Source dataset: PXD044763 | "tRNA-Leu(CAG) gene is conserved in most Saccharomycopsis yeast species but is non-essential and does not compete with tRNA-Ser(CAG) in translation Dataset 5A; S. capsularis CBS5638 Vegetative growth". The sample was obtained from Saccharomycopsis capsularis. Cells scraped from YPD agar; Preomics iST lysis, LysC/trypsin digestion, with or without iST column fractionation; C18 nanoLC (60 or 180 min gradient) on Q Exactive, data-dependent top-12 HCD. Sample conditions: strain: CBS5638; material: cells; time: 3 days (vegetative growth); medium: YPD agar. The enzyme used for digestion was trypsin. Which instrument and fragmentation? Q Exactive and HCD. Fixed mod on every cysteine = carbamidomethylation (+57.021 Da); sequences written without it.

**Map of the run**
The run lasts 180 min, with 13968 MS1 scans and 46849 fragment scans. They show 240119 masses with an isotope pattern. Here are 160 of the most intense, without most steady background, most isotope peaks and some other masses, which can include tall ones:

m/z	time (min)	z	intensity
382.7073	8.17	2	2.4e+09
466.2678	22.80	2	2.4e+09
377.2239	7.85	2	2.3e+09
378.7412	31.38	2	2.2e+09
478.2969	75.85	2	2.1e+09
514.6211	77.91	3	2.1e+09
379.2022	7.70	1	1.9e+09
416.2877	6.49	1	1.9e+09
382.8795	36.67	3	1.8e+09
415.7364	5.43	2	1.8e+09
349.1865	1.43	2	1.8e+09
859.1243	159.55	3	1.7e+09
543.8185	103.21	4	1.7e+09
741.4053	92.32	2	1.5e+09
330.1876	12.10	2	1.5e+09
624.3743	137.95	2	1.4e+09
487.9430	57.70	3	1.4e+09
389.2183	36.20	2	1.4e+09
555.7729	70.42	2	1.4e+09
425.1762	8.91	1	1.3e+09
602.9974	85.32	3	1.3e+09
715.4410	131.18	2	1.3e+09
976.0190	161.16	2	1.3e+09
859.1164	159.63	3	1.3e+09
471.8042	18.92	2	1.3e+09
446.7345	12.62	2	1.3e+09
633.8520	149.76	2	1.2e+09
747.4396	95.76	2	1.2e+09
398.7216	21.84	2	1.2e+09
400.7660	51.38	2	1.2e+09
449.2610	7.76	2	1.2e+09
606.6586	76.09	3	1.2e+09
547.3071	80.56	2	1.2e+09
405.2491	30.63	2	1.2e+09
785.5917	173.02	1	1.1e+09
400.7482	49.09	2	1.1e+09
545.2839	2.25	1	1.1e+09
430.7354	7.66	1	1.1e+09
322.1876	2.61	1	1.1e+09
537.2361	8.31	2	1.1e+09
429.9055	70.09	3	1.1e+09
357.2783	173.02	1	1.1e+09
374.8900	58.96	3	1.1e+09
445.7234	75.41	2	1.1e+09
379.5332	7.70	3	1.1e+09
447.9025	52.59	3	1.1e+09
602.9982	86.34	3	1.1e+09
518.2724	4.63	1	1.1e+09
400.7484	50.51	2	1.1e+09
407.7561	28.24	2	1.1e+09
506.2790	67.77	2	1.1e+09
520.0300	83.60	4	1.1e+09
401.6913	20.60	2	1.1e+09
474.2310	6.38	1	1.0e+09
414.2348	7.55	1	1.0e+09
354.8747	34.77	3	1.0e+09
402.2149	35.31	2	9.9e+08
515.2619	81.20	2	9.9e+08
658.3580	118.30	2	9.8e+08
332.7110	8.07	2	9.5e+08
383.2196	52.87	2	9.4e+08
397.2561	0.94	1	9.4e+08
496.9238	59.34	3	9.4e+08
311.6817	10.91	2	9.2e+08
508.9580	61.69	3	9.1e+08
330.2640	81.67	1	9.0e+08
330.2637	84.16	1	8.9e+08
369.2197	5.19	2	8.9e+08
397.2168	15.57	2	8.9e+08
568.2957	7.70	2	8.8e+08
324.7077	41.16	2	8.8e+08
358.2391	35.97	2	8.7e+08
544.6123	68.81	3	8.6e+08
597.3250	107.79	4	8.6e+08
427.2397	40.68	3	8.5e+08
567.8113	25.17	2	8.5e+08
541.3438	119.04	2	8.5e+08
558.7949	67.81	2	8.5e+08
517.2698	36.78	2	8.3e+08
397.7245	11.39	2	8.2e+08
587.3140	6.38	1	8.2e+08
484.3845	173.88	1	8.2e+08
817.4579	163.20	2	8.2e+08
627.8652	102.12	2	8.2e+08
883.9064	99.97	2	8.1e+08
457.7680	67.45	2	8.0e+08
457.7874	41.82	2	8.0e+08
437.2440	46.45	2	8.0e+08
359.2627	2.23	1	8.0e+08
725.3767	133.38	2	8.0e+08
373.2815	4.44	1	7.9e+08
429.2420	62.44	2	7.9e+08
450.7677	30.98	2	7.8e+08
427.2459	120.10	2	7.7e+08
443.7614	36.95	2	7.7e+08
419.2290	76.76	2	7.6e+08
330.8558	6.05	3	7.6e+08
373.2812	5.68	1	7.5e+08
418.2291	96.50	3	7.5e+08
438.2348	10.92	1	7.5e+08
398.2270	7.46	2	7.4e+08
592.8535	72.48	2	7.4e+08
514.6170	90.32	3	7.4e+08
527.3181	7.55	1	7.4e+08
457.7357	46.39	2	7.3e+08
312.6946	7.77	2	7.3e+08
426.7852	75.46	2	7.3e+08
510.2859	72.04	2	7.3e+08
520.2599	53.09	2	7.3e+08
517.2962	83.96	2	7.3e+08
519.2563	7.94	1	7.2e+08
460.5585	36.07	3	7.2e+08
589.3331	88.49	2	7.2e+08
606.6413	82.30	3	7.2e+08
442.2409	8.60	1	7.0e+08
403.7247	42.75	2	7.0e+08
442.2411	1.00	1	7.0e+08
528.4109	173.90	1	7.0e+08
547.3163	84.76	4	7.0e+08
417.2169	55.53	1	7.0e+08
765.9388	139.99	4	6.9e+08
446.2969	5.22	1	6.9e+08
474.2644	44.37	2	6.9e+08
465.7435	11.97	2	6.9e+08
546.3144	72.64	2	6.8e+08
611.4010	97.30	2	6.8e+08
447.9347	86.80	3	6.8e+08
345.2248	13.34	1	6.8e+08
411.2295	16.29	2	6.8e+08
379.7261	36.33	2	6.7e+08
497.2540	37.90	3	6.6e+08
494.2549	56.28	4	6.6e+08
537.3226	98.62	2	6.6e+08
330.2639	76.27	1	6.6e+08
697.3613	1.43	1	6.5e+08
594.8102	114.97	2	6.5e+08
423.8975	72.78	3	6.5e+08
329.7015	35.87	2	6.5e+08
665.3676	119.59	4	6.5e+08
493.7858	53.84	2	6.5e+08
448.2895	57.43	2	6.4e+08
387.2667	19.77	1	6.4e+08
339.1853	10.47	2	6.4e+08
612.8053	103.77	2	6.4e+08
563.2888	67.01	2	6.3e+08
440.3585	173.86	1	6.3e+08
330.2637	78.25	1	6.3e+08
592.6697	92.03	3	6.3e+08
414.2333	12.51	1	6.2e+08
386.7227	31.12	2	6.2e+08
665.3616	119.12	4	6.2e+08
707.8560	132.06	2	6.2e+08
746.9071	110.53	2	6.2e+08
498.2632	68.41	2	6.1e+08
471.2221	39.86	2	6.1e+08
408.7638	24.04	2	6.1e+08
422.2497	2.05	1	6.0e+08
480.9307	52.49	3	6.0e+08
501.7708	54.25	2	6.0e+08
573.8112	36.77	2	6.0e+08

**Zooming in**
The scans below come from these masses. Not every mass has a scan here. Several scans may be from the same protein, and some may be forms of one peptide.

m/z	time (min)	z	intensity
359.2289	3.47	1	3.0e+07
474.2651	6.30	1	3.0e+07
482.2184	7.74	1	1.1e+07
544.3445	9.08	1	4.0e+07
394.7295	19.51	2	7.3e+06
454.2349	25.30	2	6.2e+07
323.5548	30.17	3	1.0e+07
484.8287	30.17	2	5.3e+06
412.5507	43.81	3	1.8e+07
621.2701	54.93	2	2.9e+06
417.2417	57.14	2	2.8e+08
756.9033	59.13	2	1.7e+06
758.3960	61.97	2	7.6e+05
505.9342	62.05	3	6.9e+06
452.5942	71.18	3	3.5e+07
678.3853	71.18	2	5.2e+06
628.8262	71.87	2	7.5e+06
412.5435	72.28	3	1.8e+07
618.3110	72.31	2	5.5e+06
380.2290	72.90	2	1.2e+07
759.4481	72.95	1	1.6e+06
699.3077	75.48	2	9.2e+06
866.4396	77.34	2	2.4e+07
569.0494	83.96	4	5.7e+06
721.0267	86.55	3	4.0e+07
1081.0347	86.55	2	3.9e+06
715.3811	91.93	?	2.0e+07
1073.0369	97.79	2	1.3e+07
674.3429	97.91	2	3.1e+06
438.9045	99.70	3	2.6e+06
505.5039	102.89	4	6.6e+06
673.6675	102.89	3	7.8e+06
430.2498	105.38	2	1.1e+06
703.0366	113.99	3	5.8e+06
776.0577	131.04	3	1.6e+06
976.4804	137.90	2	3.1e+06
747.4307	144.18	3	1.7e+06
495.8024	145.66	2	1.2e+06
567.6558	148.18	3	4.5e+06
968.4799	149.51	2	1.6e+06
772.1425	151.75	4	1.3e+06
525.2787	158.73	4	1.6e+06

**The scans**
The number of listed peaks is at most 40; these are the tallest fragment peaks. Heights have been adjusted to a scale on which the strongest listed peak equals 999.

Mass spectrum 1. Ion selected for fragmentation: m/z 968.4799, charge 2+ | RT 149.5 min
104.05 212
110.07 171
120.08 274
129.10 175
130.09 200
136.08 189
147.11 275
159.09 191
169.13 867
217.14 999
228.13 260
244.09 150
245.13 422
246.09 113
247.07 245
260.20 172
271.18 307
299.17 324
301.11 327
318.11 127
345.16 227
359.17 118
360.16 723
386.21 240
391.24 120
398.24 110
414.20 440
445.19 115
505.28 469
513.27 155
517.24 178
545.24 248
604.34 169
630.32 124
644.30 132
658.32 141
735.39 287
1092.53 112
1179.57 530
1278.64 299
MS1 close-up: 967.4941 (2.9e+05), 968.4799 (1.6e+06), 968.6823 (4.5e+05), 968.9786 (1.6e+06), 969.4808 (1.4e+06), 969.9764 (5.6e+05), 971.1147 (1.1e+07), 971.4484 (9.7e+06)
Candidates, best first:
1. IMDAGGLVSDEIMVNMIK (99%)
Explained peaks: 217.14 is a2; 360.16 is b3; 1179.57 is y10; 505.28 is y4; 245.13 is b2; 301.11 is int(DAGG); 299.17 is int(AGGL); 1278.64 is y11; 735.39 is y6; 147.11 is y1; 228.13 is int(GGL); 545.24 is b6; 247.07 is int(MD); 345.16 is int(MVN); 104.05 is M immonium; 130.09 is y1-NH3; 517.24 is a6; 129.10 is y1-H2O; 260.20 is y2; 604.34 is y5; 244.09 is int(DAG); 658.32 is b7; 318.11 is int(MDA); 630.32 is a7; 391.24 is y3; 359.17 is int(NMI); 445.19 is int(SDEI); 246.09 is int(NM); 1092.53 is y9

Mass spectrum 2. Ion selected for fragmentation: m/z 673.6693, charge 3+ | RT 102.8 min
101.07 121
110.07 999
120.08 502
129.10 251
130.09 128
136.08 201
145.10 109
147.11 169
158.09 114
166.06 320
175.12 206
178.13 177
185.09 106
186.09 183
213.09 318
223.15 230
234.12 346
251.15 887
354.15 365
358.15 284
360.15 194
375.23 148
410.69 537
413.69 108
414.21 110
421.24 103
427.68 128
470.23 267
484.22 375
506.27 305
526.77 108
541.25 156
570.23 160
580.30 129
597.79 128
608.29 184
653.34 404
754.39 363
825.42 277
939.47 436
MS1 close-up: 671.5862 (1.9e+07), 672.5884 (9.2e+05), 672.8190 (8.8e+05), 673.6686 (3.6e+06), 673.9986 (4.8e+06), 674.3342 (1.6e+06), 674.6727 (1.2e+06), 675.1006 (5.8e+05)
Candidates, best first:
1. LHYGHPDFLNATFMVTR (99%)
Explained peaks: 110.07 is H immonium; 251.15 is b2; 410.69 is b7(2+); 120.08 is F immonium; 939.47 is y8; 653.34 is y5; 484.22 is b8(2+); 754.39 is y6; 213.09 is int(PD); 506.27 is y4; 358.15 is int(HYG); 825.42 is y7; 223.15 is a2; 175.12 is y1; 136.08 is Y immonium; 360.15 is int(PDF); 608.29 is b5; 186.09 is int(NA); 375.23 is y3; 580.30 is a5; 597.79 is b10(2+); 158.09 is y1-NH3; 414.21 is b3; 185.09 is int(PD-CO)

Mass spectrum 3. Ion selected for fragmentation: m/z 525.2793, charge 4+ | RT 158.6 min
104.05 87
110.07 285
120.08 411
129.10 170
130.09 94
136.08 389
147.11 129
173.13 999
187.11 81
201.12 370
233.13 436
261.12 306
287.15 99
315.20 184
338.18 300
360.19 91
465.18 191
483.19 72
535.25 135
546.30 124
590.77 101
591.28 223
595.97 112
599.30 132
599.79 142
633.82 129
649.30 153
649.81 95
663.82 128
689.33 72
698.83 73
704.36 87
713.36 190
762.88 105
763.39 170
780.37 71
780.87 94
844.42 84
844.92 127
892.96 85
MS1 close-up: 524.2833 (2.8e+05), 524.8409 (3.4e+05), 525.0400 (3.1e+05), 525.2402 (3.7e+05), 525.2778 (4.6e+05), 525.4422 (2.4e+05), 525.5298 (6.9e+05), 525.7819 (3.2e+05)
Candidates, best first: not identified

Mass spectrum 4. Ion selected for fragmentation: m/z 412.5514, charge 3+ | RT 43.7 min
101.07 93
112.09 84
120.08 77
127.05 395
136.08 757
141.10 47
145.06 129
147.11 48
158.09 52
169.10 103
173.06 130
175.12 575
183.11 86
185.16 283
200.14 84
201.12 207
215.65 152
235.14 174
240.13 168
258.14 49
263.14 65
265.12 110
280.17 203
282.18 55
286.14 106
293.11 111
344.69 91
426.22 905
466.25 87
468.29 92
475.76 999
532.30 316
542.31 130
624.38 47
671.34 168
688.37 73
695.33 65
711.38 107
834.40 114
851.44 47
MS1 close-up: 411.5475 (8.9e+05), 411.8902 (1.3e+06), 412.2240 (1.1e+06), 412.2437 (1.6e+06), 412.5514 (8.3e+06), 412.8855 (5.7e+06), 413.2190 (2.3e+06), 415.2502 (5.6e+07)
Candidates, best first:
1. GDIVFE(me)ETRR (15%)
2. GDIVFEE(me)TRR (15%)
3. GDIVFEETR(me)R (10%)
Positional isomers that this scan does not fully resolve.
Explained peaks (top candidate): 475.76 is y7(2+); 426.22 is y6(2+); 175.12 is y1; 532.30 is y8(2+); 173.06 is b2; 145.06 is a2; 834.40 is y6-NH3; 286.14 is b3; 112.09 is R-NH3 immonium; 120.08 is F immonium; 158.09 is y1-NH3; 258.14 is a3; 851.44 is y6

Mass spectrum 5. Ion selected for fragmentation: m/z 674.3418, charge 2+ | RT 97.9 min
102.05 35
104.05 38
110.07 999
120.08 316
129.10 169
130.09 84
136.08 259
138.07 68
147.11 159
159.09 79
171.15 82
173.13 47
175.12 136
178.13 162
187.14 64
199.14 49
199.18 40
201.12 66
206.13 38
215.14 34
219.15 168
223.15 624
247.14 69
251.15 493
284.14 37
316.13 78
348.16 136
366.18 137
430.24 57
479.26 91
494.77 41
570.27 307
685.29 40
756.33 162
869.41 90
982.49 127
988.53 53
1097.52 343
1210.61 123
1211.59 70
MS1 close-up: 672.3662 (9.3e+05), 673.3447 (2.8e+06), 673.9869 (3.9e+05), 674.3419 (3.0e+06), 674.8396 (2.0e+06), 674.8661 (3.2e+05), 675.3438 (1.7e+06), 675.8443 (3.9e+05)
Candidates, best first:
1. HLDLIADYMTR (99%)
Explained peaks: 110.07 is H immonium; 223.15 is a2; 251.15 is b2; 1097.52 is y9; 570.27 is y4; 136.08 is Y immonium; 756.33 is y6; 366.18 is b3; 175.12 is y1; 348.16 is b3-H2O; 982.49 is y8; 1210.61 is y10; 479.26 is b4; 869.41 is y7; 685.29 is y5; 104.05 is M immonium

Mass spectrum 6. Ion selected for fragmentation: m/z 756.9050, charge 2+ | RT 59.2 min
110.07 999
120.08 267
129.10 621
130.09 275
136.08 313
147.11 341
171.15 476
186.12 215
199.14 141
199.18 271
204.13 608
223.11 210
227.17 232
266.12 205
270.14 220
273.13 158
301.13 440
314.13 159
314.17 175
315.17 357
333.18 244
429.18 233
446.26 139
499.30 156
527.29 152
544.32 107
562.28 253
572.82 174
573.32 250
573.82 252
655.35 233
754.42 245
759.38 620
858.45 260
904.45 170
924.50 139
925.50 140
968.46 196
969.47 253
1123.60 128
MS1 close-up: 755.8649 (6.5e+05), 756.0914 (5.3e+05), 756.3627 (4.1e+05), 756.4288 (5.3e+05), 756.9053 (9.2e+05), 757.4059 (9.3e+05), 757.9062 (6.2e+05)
Candidates, best first:
1. LLYHQVPSE(me)VEGK (60%)
Explained peaks: 110.07 is H immonium; 129.10 is y1-H2O; 759.38 is y7; 204.13 is y2; 301.13 is int(YH); 315.17 is y3-H2O; 147.11 is y1; 136.08 is Y immonium; 130.09 is y1-NH3; 199.18 is a2; 858.45 is y8; 969.47 is y9-NH3; 562.28 is y10(2+); 754.42 is b6; 333.18 is y3; 429.18 is int(YHQ); 655.35 is b5; 227.17 is b2; 186.12 is y2-H2O; 266.12 is int(HQ); 273.13 is int(YH-CO); 499.30 is a4; 527.29 is b4

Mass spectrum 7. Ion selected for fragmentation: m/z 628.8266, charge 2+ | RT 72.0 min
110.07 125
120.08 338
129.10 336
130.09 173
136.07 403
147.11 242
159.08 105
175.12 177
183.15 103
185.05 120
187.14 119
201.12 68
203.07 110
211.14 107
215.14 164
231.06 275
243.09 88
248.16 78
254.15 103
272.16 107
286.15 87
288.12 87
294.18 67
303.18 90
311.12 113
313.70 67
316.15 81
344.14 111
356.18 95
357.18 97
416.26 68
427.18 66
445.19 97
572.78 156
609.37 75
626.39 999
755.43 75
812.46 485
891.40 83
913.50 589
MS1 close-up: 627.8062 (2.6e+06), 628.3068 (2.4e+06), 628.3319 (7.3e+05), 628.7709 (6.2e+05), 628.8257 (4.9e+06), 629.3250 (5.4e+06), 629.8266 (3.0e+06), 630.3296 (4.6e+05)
Candidates, best first:
1. DDITGEPLIQR (99%)
Explained peaks: 626.39 is y5; 913.50 is y8; 812.46 is y7; 231.06 is b2; 175.12 is y1; 215.14 is int(IT); 187.14 is int(IT-CO); 344.14 is b3; 203.07 is a2; 211.14 is int(PL); 272.16 is int(ITG); 159.08 is int(TG); 254.15 is int(ITG-H2O); 183.15 is int(PL-CO); 445.19 is b4; 303.18 is y2; 288.12 is int(TGE); 286.15 is y2-NH3; 316.15 is a3; 609.37 is y5-NH3; 416.26 is y3; 313.70 is y5(2+); 427.18 is b4-H2O

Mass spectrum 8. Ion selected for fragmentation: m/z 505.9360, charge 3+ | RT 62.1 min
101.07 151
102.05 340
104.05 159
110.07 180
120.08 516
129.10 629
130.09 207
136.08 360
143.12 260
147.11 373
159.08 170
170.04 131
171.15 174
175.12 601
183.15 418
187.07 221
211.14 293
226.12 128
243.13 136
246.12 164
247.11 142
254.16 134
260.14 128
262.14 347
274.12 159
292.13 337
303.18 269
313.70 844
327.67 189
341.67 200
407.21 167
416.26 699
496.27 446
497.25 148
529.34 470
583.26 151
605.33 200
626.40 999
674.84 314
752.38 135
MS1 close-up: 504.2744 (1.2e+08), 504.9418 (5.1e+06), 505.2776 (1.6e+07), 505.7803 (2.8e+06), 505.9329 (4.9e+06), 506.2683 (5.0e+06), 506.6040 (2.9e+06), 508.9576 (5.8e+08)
Compared with scan 7, this peptide measures about 259.15 Da heavier. Recurring here: scan 7's y1, y2, y3, y5 and y5(2+).
Candidates, best first:
1. MKDDITGEPLIQR (99%)
Explained peaks: 626.40 is y5; 313.70 is y5(2+); 416.26 is y3; 175.12 is y1; 529.34 is y4; 102.05 is E immonium; 303.18 is y2; 104.05 is M immonium; 101.07 is Q immonium; 260.14 is b2

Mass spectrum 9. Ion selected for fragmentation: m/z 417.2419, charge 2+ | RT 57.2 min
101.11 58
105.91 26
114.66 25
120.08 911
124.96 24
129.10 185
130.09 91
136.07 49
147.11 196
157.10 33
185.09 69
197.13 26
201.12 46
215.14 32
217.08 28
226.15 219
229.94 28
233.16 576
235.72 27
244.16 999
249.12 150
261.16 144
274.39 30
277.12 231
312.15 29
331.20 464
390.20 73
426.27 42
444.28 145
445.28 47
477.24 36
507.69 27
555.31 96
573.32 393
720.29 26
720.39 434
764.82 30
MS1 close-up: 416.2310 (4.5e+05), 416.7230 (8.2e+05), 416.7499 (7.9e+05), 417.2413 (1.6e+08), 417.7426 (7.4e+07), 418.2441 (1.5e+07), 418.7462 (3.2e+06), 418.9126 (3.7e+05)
Candidates, best first:
1. IFEISPK (99%)
Explained peaks: 244.16 is y2; 120.08 is F immonium; 233.16 is a2; 331.20 is y3; 720.39 is y6; 573.32 is y5; 277.12 is int(FE); 226.15 is y2-H2O; 147.11 is y1; 129.10 is y1-H2O; 249.12 is int(FE-CO); 444.28 is y4; 261.16 is b2; 555.31 is y5-H2O; 130.09 is y1-NH3; 390.20 is b3; 185.09 is int(SP); 101.11 is K immonium; 201.12 is int(IS); 426.27 is y4-H2O; 157.10 is int(SP-CO)

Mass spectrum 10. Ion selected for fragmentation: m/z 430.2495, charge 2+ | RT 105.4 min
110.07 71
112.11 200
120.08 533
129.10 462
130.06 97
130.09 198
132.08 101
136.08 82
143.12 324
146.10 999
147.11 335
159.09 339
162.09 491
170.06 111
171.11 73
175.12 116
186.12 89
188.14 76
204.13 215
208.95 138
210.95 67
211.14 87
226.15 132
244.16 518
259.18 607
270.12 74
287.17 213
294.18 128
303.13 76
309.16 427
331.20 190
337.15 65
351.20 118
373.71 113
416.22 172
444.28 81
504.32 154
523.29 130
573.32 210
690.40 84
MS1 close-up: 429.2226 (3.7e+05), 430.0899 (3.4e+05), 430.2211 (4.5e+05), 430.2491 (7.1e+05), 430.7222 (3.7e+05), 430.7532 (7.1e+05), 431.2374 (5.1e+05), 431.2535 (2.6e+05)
Compared with scan 9, this peptide measures about 26.02 Da heavier. Recurring here: that scan's y1, y2, y3, y4 and y5. Moved by the same mass: scan 9's b2 to 287.17, b3 to 416.22.
Candidates, best first:
1. (+26)-IFEISPK (90%)
Explained peaks: 259.18 is a2; 120.08 is F immonium; 244.16 is y2; 129.10 is y1-H2O; 147.11 is y1; 287.17 is b2; 573.32 is y5; 112.11 is a1; 130.09 is y1-NH3; 331.20 is y3; 416.22 is b3; 226.15 is y2-H2O; 444.28 is y4

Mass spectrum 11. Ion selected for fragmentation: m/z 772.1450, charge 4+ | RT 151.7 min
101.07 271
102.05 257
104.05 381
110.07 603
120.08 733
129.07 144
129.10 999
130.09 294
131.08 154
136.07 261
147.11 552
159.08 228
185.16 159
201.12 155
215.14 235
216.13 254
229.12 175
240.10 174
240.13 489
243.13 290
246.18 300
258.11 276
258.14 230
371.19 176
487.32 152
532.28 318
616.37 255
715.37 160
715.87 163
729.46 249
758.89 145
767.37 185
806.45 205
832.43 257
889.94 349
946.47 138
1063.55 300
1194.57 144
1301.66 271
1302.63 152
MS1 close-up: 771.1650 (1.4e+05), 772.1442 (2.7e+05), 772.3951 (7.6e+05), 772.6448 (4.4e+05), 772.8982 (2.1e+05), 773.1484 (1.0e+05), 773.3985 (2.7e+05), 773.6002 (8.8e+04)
Candidates, best first:
1. GTVLLHNAKEMLDFSKGEEEQLEQIVK (90%)
Explained peaks: 129.10 is y1-H2O; 120.08 is F immonium; 110.07 is H immonium; 147.11 is y1; 240.13 is b3-H2O; 104.05 is M immonium; 889.94 is y15(2+); 246.18 is y2; 130.09 is y1-NH3; 243.13 is int(LE); 258.11 is int(EQ); 101.07 is Q immonium; 1301.66 is y11; 102.05 is E immonium; 832.43 is y14(2+); 616.37 is y5; 216.13 is int(SK); 729.46 is y6; 215.14 is int(LE-CO); 258.14 is b3; 159.08 is b2; 806.45 is b8; 371.19 is int(EQL); 229.12 is int(LD); 240.10 is int(EQ-H2O); 715.87 is y12(2+) isotope; 715.37 is y12(2+); 201.12 is int(TV); 131.08 is a2; 487.32 is y4; 758.89 is y13(2+); 946.47 is y16(2+)

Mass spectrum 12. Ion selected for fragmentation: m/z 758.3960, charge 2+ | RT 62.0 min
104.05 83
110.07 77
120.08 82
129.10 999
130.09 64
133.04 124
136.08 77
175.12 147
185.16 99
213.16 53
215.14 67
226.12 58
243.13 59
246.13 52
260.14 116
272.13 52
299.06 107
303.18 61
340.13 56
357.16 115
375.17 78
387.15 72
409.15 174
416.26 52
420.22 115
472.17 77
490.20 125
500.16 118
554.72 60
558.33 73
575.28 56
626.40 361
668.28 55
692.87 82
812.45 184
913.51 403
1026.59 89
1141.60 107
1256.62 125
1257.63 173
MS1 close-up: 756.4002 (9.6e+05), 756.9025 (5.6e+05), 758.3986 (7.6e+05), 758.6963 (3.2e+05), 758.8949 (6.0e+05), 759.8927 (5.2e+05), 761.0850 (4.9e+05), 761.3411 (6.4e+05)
The same neutral mass as scan 8, at another charge and at about the same time. Recurring here: scan 8's b2, y1, y2, y3 and y5.
Candidates, best first:
1. MKDDITGEPLIQR (99%)
Explained peaks: 913.51 is y8; 626.40 is y5; 812.45 is y7; 175.12 is y1; 490.20 is b4; 260.14 is b2; 357.16 is b3-H2O; 1141.60 is y10; 1026.59 is y9; 104.05 is M immonium; 692.87 is y12(2+); 375.17 is b3; 303.18 is y2; 416.26 is y3

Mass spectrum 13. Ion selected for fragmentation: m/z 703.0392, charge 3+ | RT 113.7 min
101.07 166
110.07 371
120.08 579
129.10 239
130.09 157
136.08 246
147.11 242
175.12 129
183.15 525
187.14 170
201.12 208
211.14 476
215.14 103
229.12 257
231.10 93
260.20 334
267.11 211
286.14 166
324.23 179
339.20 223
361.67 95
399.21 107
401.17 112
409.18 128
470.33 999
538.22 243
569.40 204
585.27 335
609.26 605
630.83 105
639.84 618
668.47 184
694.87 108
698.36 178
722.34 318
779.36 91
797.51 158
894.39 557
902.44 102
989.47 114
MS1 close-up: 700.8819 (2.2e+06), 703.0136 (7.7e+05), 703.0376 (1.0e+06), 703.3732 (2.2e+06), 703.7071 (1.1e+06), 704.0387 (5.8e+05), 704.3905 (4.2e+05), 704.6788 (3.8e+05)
Candidates, best first:
1. HEAAEALGDIDSSEVIPILK (98%)
Explained peaks: 470.33 is y4; 609.26 is b6; 894.39 is b9; 183.15 is int(IP-CO); 211.14 is int(IP); 110.07 is H immonium; 260.20 is y2; 722.34 is b7; 229.12 is int(DI); 538.22 is b5; 147.11 is y1; 129.10 is y1-H2O; 267.11 is b2; 201.12 is int(DI-CO); 324.23 is int(IPI); 187.14 is y3(2+); 286.14 is int(LGD); 130.09 is y1-NH3; 409.18 is b4; 989.47 is b10-H2O; 401.17 is int(EAAE); 361.67 is b7(2+); 779.36 is b8

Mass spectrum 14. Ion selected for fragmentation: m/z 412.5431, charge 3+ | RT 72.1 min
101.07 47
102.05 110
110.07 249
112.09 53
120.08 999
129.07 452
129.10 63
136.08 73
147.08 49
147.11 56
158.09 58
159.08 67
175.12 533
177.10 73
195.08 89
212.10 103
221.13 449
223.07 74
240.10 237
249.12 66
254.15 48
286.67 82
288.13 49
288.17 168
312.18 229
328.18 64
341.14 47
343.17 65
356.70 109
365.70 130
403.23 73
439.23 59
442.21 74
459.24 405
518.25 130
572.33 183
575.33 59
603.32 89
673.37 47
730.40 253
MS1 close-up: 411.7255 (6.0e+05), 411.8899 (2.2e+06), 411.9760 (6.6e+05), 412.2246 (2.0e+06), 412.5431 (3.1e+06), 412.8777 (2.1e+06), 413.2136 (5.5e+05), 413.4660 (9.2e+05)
Candidates, best first:
1. EQTFGTLFHR (99%)
Explained peaks: 120.08 is F immonium; 175.12 is y1; 221.13 is int(TF-CO); 459.24 is y3; 730.40 is y6; 110.07 is H immonium; 240.10 is b2-H2O; 312.18 is y2; 572.33 is y4; 365.70 is y6(2+); 102.05 is a1; 356.70 is y6-H2O(2+); 286.67 is y4(2+); 159.08 is int(GT); 249.12 is int(TF); 328.18 is y5-H2O(2+); 439.23 is y7(2+); 158.09 is y1-NH3; 112.09 is R-NH3 immonium; 101.07 is Q immonium; 673.37 is y5; 341.14 is b3-H2O
Probably co-isolated: ADRLFIDVER, charge 3, m/z 411.89; its peaks: 343.17 is b3; 403.23 is y3; 518.25 is y4; 603.32 is b5

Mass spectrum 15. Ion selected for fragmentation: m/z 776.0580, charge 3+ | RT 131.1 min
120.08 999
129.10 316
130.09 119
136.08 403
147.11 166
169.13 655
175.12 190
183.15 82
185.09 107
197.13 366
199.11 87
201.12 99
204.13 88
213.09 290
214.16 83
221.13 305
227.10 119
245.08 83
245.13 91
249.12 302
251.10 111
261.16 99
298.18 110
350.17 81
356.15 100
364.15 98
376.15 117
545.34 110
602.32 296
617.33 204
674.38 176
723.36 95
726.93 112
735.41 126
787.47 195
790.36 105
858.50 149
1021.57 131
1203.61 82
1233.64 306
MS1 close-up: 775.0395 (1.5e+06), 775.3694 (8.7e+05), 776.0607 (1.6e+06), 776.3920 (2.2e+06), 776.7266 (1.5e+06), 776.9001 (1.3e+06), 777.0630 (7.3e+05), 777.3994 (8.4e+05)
Candidates, best first:
1. PVTTFDEVGFPDYALEEIKR (99%)
Explained peaks: 120.08 is F immonium; 169.13 is a2; 136.08 is Y immonium; 197.13 is b2; 1233.64 is y10; 221.13 is int(TF-CO); 249.12 is int(TF); 213.09 is int(PD); 617.33 is y10(2+); 787.47 is y6; 175.12 is y1; 674.38 is y5; 858.50 is y7; 1021.57 is y8; 376.15 is int(PDY); 545.34 is y4; 298.18 is b3; 185.09 is int(PD-CO); 790.36 is b7; 201.12 is int(VT); 364.15 is int(TFD); 245.13 is int(FP); 245.08 is int(DE); 350.17 is int(TTF)

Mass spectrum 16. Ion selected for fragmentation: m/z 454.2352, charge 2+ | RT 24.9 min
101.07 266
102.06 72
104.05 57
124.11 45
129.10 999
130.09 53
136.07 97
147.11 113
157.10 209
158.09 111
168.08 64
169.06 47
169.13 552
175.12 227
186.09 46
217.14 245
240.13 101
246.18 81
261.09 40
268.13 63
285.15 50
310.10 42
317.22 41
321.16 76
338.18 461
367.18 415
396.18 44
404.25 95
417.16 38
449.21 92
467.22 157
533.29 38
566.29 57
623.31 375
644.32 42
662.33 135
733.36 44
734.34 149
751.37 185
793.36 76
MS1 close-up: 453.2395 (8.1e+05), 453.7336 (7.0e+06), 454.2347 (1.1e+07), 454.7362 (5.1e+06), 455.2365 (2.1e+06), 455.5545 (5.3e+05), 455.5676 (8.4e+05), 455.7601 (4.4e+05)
Candidates, best first:
1. LMEESAVK at M+1 (99%)
Explained peaks: 129.10 is y1-H2O; 217.14 is a2; 662.33 is y6; 147.11 is y1; 404.25 is y4; 246.18 is y2; 793.36 is y7; 102.06 is E immonium; 104.05 is M immonium; 130.09 is y1-NH3; 644.32 is y6-H2O; 317.22 is y3; 533.29 is y5

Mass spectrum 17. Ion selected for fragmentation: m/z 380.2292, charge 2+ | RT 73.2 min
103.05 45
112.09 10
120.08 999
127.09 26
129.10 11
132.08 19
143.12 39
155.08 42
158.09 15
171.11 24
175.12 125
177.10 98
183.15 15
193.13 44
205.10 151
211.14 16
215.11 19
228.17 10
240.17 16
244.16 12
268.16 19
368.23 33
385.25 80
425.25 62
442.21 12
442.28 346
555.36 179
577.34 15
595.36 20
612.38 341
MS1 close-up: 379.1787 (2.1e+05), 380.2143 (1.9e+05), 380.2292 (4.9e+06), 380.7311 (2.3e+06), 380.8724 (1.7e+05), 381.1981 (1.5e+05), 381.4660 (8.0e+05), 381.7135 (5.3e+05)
Candidates, best first:
1. FGLGPLR (99%)
Explained peaks: 120.08 is F immonium; 442.28 is y4; 612.38 is y6; 555.36 is y5; 205.10 is b2; 175.12 is y1; 177.10 is a2; 385.25 is y3; 425.25 is y4-NH3; 155.08 is int(GP); 143.12 is int(GL-CO); 368.23 is y3-NH3; 127.09 is int(GP-CO); 171.11 is int(GL); 595.36 is y6-NH3; 268.16 is int(LGP); 211.14 is int(PL); 183.15 is int(PL-CO); 158.09 is y1-NH3; 112.09 is R-NH3 immonium

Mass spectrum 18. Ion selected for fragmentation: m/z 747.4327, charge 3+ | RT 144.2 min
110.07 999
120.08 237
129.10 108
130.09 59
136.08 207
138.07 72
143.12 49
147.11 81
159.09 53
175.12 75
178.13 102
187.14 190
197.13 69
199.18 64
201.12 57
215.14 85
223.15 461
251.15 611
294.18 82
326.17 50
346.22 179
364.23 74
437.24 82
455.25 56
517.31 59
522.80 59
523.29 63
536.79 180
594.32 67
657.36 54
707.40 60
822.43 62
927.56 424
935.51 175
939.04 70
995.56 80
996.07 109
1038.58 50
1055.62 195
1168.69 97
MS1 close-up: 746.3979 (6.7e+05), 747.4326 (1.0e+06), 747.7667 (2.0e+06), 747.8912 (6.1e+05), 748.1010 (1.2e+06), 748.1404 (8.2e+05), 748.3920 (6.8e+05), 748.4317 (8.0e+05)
Candidates, best first: unidentified

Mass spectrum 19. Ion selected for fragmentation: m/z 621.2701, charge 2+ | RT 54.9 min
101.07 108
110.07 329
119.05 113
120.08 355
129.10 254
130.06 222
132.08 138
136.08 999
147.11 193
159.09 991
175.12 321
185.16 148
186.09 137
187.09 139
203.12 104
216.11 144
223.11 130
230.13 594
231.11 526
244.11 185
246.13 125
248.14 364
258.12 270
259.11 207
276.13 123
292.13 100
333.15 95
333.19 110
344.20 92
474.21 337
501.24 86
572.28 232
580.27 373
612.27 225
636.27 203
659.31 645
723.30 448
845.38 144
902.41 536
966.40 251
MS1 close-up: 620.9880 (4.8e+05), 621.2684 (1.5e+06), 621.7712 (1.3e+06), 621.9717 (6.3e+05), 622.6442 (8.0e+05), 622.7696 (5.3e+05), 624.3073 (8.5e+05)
Candidates, best first:
1. QFGWSANM(ox)ER (99%)
Explained peaks: 159.09 is W immonium; 659.31 is y6-CH4SO; 902.41 is y8-CH4SO; 723.30 is y6; 248.14 is a2; 120.08 is F immonium; 175.12 is y1; 258.12 is b2-H2O; 966.40 is y8; 572.28 is y5-CH4SO; 612.27 is precursor-H2O(2+); 259.11 is b2-NH3; 636.27 is y5; 845.38 is y7-CH4SO; 276.13 is b2; 101.07 is a1; 333.15 is b3; 501.24 is y4-CH4SO

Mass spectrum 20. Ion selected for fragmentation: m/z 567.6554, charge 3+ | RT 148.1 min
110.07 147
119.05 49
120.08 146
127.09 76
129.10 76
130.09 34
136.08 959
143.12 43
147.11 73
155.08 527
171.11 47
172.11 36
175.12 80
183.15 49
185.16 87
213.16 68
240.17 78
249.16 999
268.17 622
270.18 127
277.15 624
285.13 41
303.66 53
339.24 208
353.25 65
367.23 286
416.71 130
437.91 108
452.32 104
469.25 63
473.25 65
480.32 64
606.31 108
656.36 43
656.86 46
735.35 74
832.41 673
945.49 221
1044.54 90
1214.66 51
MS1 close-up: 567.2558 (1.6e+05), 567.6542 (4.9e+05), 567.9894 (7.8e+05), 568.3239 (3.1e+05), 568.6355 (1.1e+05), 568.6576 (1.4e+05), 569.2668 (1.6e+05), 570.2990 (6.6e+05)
Candidates, best first:
1. YLLPGLVLPEHFFR (99%)
Explained peaks: 249.16 is a2; 136.08 is Y immonium; 832.41 is y6; 277.15 is b2; 268.17 is int(LPG); 155.08 is int(PG); 367.23 is int(PGLV); 945.49 is y7; 110.07 is H immonium; 120.08 is F immonium; 416.71 is y6(2+); 270.18 is int(GLV); 437.91 is y11(3+); 606.31 is y4; 185.16 is int(LV-CO); 175.12 is y1; 127.09 is int(PG-CO); 735.35 is y5; 213.16 is int(LV); 473.25 is y7(2+); 480.32 is int(PGLVL); 469.25 is y3; 303.66 is y4(2+); 1214.66 is y10; 171.11 is int(GL); 656.86 is y11(2+) isotope; 656.36 is y11(2+); 143.12 is int(GL-CO); 285.13 is int(HF)

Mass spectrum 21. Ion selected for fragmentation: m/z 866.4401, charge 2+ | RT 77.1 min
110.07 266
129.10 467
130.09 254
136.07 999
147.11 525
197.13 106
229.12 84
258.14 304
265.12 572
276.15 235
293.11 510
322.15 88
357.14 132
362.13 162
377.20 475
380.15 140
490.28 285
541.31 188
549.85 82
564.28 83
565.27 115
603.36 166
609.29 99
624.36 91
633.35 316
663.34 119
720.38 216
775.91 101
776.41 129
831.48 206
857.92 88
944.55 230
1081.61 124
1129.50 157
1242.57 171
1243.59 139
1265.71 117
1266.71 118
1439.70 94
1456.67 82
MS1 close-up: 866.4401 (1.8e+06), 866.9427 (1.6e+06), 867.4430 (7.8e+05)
Candidates, best first: no confident match

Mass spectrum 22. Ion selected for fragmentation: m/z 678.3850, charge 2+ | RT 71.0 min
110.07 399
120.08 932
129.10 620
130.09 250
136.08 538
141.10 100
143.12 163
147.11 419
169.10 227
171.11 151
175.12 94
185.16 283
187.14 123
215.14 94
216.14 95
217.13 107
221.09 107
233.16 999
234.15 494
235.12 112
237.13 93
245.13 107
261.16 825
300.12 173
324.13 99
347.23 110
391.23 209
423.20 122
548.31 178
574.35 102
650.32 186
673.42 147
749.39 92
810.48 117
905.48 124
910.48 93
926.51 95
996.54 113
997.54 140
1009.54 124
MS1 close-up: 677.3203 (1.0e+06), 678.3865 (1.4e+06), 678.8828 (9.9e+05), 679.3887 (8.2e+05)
Candidates, best first:
1. FLVADHVQVISK (99%)
Explained peaks: 233.16 is a2; 120.08 is F immonium; 261.16 is b2; 129.10 is y1-H2O; 234.15 is y2; 147.11 is y1; 110.07 is H immonium; 130.09 is y1-NH3; 548.31 is y10(2+); 143.12 is int(VA-CO); 171.11 is int(VA); 673.42 is y6; 997.54 is y9 isotope; 1009.54 is b9; 423.20 is int(VADH); 810.48 is y7; 996.54 is y9; 347.23 is y3; 574.35 is y5; 324.13 is int(ADH); 216.14 is y2-H2O; 910.48 is b8; 237.13 is int(HV)

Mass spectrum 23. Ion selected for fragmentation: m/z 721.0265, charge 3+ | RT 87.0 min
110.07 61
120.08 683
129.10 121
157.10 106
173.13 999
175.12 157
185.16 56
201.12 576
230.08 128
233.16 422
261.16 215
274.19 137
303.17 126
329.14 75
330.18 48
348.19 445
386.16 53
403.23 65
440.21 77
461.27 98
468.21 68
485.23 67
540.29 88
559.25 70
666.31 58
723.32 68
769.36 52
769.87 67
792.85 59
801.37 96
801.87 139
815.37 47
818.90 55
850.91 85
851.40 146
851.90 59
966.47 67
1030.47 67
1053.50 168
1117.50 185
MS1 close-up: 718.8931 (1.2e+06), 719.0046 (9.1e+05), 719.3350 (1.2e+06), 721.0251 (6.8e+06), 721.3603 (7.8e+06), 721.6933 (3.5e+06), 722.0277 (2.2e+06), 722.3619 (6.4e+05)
Candidates, best first:
1. SIFIVGVDNVSSQQM(ox)HEVR (99%)
Explained peaks: 173.13 is a2; 120.08 is F immonium; 201.12 is b2; 348.19 is b3; 233.16 is int(IF-CO); 261.16 is int(IF); 1117.50 is y9; 1053.50 is y9-CH4SO; 175.12 is y1; 851.40 is y15(2+) isotope; 801.87 is y14(2+) isotope; 274.19 is y2; 230.08 is int(DN); 129.10 is int(VG-CO); 157.10 is int(VG); 461.27 is b4; 801.37 is y14(2+); 540.29 is y4; 850.91 is y15(2+); 329.14 is int(VDN); 559.25 is y9(2+); 723.32 is y12(2+); 1030.47 is y8; 769.87 is y14-CH4SO(2+) isotope; 966.47 is y8-CH4SO; 403.23 is y3; 110.07 is H immonium; 792.85 is y14-NH3(2+); 818.90 is y15-CH4SO(2+); 386.16 is int(GVDN); 769.36 is y14-CH4SO(2+); 330.18 is b3-H2O; 815.37 is y6

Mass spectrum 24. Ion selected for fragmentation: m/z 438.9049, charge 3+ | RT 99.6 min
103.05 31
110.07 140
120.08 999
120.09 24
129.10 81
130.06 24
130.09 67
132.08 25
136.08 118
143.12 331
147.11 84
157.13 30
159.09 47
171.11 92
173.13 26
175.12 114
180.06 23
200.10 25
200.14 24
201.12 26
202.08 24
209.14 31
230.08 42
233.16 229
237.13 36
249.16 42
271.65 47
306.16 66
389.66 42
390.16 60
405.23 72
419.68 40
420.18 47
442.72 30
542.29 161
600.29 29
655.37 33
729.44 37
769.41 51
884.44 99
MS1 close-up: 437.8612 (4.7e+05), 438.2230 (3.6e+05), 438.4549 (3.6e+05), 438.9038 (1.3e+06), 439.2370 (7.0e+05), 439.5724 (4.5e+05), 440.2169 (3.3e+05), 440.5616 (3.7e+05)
Candidates, best first:
1. FLGIDNIHVMR (99%)
Explained peaks: 120.08 is F immonium; 143.12 is int(LG-CO); 233.16 is a2; 542.29 is y4; 110.07 is H immonium; 175.12 is y1; 884.44 is y7; 171.11 is int(LG); 405.23 is y3; 306.16 is y2; 769.41 is y6; 271.65 is y4(2+); 230.08 is int(DN); 237.13 is int(HV); 655.37 is y5; 209.14 is int(HV-CO); 442.72 is y7(2+); 202.08 is int(DN-CO)

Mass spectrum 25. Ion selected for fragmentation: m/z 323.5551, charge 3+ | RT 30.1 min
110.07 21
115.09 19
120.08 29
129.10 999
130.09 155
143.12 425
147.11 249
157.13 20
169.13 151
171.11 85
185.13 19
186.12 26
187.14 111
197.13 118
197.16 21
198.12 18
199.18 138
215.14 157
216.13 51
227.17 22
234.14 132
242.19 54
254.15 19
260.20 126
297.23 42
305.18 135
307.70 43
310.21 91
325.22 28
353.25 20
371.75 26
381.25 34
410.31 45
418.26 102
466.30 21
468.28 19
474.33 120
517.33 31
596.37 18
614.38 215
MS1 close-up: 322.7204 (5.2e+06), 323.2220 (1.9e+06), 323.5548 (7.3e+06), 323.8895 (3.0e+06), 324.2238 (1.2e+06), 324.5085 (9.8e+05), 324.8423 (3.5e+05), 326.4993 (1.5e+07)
Candidates, best first:
1. IIKPVLASK (99%)
Explained peaks: 129.10 is y1-H2O; 147.11 is y1; 614.38 is y6; 130.09 is y1-NH3; 169.13 is b3-H2O(2+); 199.18 is a2; 305.18 is y3; 234.14 is y2; 418.26 is y4; 310.21 is int(PVL); 216.13 is y2-H2O; 307.70 is y6(2+); 381.25 is int(PVLA); 517.33 is y5; 325.22 is int(KPV); 371.75 is y7(2+); 227.17 is b2; 468.28 is int(PVLAS); 596.37 is y6-H2O

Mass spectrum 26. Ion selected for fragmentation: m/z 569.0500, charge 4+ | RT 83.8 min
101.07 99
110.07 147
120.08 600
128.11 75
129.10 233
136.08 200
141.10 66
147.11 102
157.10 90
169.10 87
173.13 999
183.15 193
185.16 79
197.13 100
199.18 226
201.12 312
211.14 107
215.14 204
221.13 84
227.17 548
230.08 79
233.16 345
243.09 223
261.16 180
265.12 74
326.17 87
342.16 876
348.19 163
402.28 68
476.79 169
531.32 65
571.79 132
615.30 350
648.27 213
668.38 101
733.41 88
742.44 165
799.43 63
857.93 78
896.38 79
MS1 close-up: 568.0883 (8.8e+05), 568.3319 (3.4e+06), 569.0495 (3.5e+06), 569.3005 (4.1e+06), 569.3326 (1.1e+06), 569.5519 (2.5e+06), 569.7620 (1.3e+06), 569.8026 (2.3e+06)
Compared with scan 23, the neutral mass is about 112.11 Da heavier. Recurring here: that scan's b2 and b3. Shifted by that mass, divided by the ion's charge: scan 23's y9(2+) to 615.30 (y10(2+) here).
Candidates, best first:
1. SIFIVGVDNVSSQQMHEVRK (90%)
Explained peaks: 173.13 is a2; 120.08 is F immonium; 615.30 is y10(2+); 201.12 is b2; 129.10 is y1-H2O; 348.19 is b3; 110.07 is H immonium; 571.79 is y9(2+); 147.11 is y1; 668.38 is y5; 101.07 is Q immonium; 402.28 is y3; 531.32 is y4; 799.43 is y6

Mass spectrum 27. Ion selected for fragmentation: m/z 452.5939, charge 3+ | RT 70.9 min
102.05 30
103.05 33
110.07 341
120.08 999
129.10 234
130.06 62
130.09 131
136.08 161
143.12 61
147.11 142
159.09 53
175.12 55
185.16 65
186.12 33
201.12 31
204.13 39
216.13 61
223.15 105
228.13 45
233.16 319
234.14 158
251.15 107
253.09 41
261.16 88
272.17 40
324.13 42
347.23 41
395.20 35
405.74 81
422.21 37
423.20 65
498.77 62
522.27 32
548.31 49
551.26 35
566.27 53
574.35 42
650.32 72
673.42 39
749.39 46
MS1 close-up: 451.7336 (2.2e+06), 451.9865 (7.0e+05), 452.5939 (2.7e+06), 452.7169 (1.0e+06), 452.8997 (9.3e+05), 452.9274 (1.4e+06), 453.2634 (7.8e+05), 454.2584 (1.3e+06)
Same neutral mass as scan 22, in a different charge state and at about the same time. Recurring here: that scan's b2, y1, y2, y3, y5, y6 and y10(2+).
Candidates, best first:
1. FLVADHVQVISK (99%)
Explained peaks: 120.08 is F immonium; 110.07 is H immonium; 233.16 is a2; 129.10 is y1-H2O; 234.14 is y2; 147.11 is y1; 130.09 is y1-NH3; 261.16 is b2; 405.74 is y7(2+); 423.20 is int(VADH); 498.77 is y9(2+); 216.13 is y2-H2O; 548.31 is y10(2+); 228.13 is int(VQ); 574.35 is y5; 324.13 is int(ADH); 253.09 is int(DH); 347.23 is y3; 673.42 is y6; 201.12 is int(IS)

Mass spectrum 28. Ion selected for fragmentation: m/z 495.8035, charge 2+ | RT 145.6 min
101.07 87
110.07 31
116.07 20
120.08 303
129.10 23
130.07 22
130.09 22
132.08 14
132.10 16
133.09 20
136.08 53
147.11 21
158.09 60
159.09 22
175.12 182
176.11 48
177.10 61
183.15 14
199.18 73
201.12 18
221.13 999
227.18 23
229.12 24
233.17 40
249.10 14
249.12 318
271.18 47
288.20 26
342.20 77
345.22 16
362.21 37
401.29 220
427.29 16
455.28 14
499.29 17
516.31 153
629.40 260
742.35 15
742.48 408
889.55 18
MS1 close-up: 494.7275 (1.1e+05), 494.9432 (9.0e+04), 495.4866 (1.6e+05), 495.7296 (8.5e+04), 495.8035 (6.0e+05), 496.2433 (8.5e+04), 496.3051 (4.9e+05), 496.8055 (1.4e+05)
Candidates, best first:
1. TFLLDLLR (99%)
Explained peaks: 221.13 is a2; 742.48 is y6; 249.12 is b2; 120.08 is F immonium; 629.40 is y5; 401.29 is y3; 175.12 is y1; 516.31 is y4; 342.20 is int(LLD); 199.18 is int(LL-CO); 158.09 is y1-NH3; 271.18 is y2-NH3; 362.21 is b3; 288.20 is y2; 229.12 is int(LD); 227.18 is int(LL); 889.55 is y7; 201.12 is int(LD-CO); 499.29 is y4-NH3; 455.28 is int(LLDL)

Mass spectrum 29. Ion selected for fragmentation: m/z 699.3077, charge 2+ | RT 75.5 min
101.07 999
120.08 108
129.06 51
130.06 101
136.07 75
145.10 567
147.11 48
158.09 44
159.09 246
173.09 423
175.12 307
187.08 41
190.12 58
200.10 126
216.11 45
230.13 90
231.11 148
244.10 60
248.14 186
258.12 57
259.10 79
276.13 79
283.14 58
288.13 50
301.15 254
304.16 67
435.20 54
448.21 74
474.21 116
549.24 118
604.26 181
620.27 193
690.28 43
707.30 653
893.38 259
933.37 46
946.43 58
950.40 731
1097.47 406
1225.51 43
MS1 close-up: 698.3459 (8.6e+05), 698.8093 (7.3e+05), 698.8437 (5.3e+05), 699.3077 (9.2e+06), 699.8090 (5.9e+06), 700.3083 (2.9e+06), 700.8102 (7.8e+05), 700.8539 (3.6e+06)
Candidates, best first:
1. TAQFGWSANMER (90%)
Explained peaks: 101.07 is Q immonium; 950.40 is y8; 707.30 is y6; 145.10 is a2; 173.09 is b2; 1097.47 is y9; 175.12 is y1; 893.38 is y7; 301.15 is b3; 159.09 is W immonium; 620.27 is y5; 248.14 is int(QF-CO); 604.26 is y10-H2O(2+); 200.10 is int(AQ); 549.24 is y4; 120.08 is F immonium; 276.13 is int(QF); 448.21 is b4; 304.16 is y2; 244.10 is int(GW); 283.14 is b3-H2O; 435.20 is y3; 933.37 is y8-NH3; 216.11 is int(GW-CO); 158.09 is y1-NH3; 690.28 is y6-NH3

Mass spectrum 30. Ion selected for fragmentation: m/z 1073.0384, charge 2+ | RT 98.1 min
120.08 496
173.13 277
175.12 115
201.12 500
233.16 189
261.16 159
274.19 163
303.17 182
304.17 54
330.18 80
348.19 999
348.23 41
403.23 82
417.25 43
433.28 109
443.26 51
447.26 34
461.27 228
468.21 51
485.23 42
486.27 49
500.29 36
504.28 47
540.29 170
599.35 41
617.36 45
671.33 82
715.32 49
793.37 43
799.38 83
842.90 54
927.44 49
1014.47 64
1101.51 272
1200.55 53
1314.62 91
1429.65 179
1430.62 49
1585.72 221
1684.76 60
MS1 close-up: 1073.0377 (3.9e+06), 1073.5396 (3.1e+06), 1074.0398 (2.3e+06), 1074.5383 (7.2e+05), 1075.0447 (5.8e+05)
Relative to scan 23, this peptide measures about 16.00 Da lighter. Shared peaks include scan 23's b2, b3, b4, y1, y2, y3 and y4. Moved by the same mass, divided by the ion's charge: scan 23's y6 to 799.38, y8 to 1014.47, y9 to 1101.51, y12(2+) to 715.32, y14(2+) to 793.37.
Candidates, best first:
1. SIFIVGVDNVSSQQMHEVR (99%)
Explained peaks: 348.19 is b3; 201.12 is b2; 120.08 is F immonium; 173.13 is a2; 1101.51 is y9; 461.27 is b4; 1585.72 is y14; 233.16 is int(IF-CO); 1429.65 is y12; 540.29 is y4; 274.19 is y2; 261.16 is int(IF); 175.12 is y1; 433.28 is a4; 1314.62 is y11; 799.38 is y6; 671.33 is y5; 403.23 is y3; 330.18 is b3-H2O; 1014.47 is y8; 842.90 is y15(2+); 443.26 is b4-H2O; 927.44 is y7; 715.32 is y12(2+); 617.36 is b6; 417.25 is int(FIVG); 793.37 is y14(2+); 599.35 is b6-H2O

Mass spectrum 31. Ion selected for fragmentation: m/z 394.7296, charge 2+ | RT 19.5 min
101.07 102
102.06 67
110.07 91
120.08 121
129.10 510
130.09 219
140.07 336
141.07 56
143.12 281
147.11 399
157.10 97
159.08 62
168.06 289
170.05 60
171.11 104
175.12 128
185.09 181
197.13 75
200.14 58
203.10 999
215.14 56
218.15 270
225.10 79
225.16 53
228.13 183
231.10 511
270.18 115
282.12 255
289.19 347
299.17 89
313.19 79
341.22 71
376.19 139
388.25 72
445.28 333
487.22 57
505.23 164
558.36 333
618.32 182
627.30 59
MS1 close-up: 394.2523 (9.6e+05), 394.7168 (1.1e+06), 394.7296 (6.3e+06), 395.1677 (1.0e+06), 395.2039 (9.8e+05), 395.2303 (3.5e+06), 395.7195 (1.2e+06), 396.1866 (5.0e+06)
Candidates, best first:
1. TELGVAAK (99%)
Explained peaks: 203.10 is a2; 231.10 is b2; 129.10 is y1-H2O; 147.11 is y1; 289.19 is y3; 445.28 is y5; 558.36 is y6; 143.12 is int(LG-CO); 218.15 is y2; 130.09 is y1-NH3; 228.13 is int(GVA); 270.18 is int(LGV); 171.11 is int(LG); 157.10 is int(GV); 299.17 is int(GVAA); 388.25 is y4; 341.22 is int(LGVA); 102.06 is E immonium; 200.14 is y2-H2O

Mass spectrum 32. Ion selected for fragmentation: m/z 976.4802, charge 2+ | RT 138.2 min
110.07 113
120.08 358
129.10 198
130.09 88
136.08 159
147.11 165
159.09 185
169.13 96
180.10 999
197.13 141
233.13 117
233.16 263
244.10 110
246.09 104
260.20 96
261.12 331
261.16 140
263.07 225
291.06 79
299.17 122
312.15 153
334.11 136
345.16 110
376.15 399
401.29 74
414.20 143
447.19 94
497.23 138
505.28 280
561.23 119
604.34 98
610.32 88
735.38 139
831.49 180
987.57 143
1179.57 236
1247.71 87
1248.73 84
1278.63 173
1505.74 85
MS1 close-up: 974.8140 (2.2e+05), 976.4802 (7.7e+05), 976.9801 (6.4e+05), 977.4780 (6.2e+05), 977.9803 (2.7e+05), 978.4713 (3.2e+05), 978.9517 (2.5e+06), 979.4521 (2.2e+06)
Relative to scan 1, the neutral mass is about 16.00 Da heavier. Shared peaks include scan 1's y1, y2, y4, y5, y6, y10 and y11. Moved by the same mass: scan 1's b2 to 261.12, b3 to 376.15, b6 to 561.23.
Candidates, best first:
1. IM(ox)DAGGLVSDEIMVNMIK (99%)
Explained peaks: 376.15 is b3; 261.12 is b2; 505.28 is y4; 1179.57 is y10; 129.10 is y1-H2O; 1278.63 is y11; 147.11 is y1; 312.15 is b3-CH4SO; 197.13 is b2-CH4SO; 735.38 is y6; 497.23 is b6-CH4SO; 334.11 is int(M(ox)DA); 299.17 is int(AGGL); 561.23 is b6; 233.13 is a2; 345.16 is int(MVN); 604.34 is y5; 260.20 is y2; 447.19 is b4; 130.09 is y1-NH3; 610.32 is b7-CH4SO; 1505.74 is y14

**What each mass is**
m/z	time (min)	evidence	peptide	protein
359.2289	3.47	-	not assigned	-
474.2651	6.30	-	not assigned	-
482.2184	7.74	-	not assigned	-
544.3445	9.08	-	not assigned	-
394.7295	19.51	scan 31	TELGVAAK	ADK1
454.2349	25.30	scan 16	LMEESAVK at M+1	Fatty acid synthase subunit alpha (A0AAV5QKT0)
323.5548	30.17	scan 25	IIKPVLASK	CCT-theta (A0AAV5QGB9)
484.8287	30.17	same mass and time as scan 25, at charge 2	IIKPVLASK	CCT-theta (A0AAV5QGB9)
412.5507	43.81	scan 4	GDIVFE(me)ETRR (only a guess)	Fatty acid synthase subunit alpha (A0AAV5QKT0), if the peptide is right
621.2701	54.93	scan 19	QFGWSANM(ox)ER	Hsp90 family chaperone (A0AAV5QG49)
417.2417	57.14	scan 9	IFEISPK	Hsp90 family chaperone (A0AAV5QG49)
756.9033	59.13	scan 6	LLYHQVPSE(me)VEGK (uncertain)	1,3-beta-glucan synthase (A0AAV5QI67), if the peptide is right
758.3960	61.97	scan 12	MKDDITGEPLIQR	ADK1
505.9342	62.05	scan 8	MKDDITGEPLIQR	ADK1
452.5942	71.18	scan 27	FLVADHVQVISK	Hsp90 family chaperone (A0AAV5QG49)
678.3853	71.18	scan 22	FLVADHVQVISK	Hsp90 family chaperone (A0AAV5QG49)
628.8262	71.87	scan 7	DDITGEPLIQR	ADK1
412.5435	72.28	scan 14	EQTFGTLFHR	1,3-beta-glucan synthase (A0AAV5QI67)
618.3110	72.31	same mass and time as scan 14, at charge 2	EQTFGTLFHR	1,3-beta-glucan synthase (A0AAV5QI67)
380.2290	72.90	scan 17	FGLGPLR	Fatty acid synthase subunit alpha (A0AAV5QKT0)
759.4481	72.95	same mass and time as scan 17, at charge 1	FGLGPLR	Fatty acid synthase subunit alpha (A0AAV5QKT0)
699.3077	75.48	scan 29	TAQFGWSANMER	Hsp90 family chaperone (A0AAV5QG49)
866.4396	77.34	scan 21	not assigned	-
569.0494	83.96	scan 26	SIFIVGVDNVSSQQMHEVRK	60S acidic ribosomal protein P0 (A0AAV5QWH3)
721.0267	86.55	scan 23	SIFIVGVDNVSSQQM(ox)HEVR	60S acidic ribosomal protein P0 (A0AAV5QWH3)
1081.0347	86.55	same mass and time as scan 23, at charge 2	SIFIVGVDNVSSQQM(ox)HEVR	60S acidic ribosomal protein P0 (A0AAV5QWH3)
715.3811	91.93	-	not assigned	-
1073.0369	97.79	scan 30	SIFIVGVDNVSSQQMHEVR	60S acidic ribosomal protein P0 (A0AAV5QWH3)
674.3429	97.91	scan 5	HLDLIADYMTR	DNA-directed RNA polymerase subunit (A0AAV5QST7)
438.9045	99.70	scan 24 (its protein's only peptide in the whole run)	FLGIDNIHVMR	Phosphatidylinositol-3-phosphatase (A0AAV5QU34) (rests on one peptide)
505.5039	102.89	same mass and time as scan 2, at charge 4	LHYGHPDFLNATFMVTR	1,3-beta-glucan synthase (A0AAV5QI67)
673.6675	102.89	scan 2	LHYGHPDFLNATFMVTR	1,3-beta-glucan synthase (A0AAV5QI67)
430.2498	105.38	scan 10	(+26)-IFEISPK	Hsp90 family chaperone (A0AAV5QG49)
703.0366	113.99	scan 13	HEAAEALGDIDSSEVIPILK	LIA1
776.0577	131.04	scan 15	PVTTFDEVGFPDYALEEIKR	ATP-dependent RNA helicase DBP2 (A0AAV5QVD8)
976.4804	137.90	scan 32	IM(ox)DAGGLVSDEIMVNMIK	ADK1
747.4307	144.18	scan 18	not assigned	-
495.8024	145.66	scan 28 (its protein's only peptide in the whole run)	TFLLDLLR	Transcription initiation factor TFIID subunit 2 (A0AAV5QMM6) (rests on one peptide)
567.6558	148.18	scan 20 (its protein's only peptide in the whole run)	YLLPGLVLPEHFFR	non-specific serine/threonine protein kinase (A0AAV5QDR3) (rests on one peptide)
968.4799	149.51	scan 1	IMDAGGLVSDEIMVNMIK	ADK1
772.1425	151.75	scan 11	GTVLLHNAKEMLDFSKGEEEQLEQIVK	CCT-theta (A0AAV5QGB9)
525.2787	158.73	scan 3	not assigned	-

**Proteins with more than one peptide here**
- Scans 1, 7, 8, 12, 31 and 32: 4 peptides of Adenylate kinase (ADK1, A0AAV5QXF8, Saccharomycopsis crataegensis). These scans cover residues 77-84, 86-103 and 183-195 of its 249 residues.
- Scans 2 and 14: 2 peptides of 1,3-beta-glucan synthase (DASC09_014040, A0AAV5QI67, Saccharomycopsis crataegensis). These scans cover residues 1184-1193 and 1202-1218 of its 1885 residues. Scan 6 may belong here too.
- Scans 9, 10, 19, 22, 27 and 29: 4 peptides of Hsp90 family chaperone (DASC09_009120, A0AAV5QG49, Saccharomycopsis crataegensis). These scans cover residues 131-142, 575-586 and 607-613 of its 703 residues.
- Scans 11 and 25: 2 peptides of CCT-theta (DASC09_011280, A0AAV5QGB9, Saccharomycopsis crataegensis). These scans cover residues 163-171 and 267-293 of its 564 residues.
- Scans 16 and 17: 2 peptides of Fatty acid synthase subunit alpha (DASC09_027220, A0AAV5QKT0, Saccharomycopsis crataegensis). These scans cover residues 248-254 and 1082-1089 of its 1995 residues. Scan 4 may belong here too.
- Scans 23, 26 and 30: 2 peptides of 60S acidic ribosomal protein P0 (DASC09_061210, A0AAV5QWH3, Saccharomycopsis crataegensis). These scans cover residues 24-43 of its 310 residues.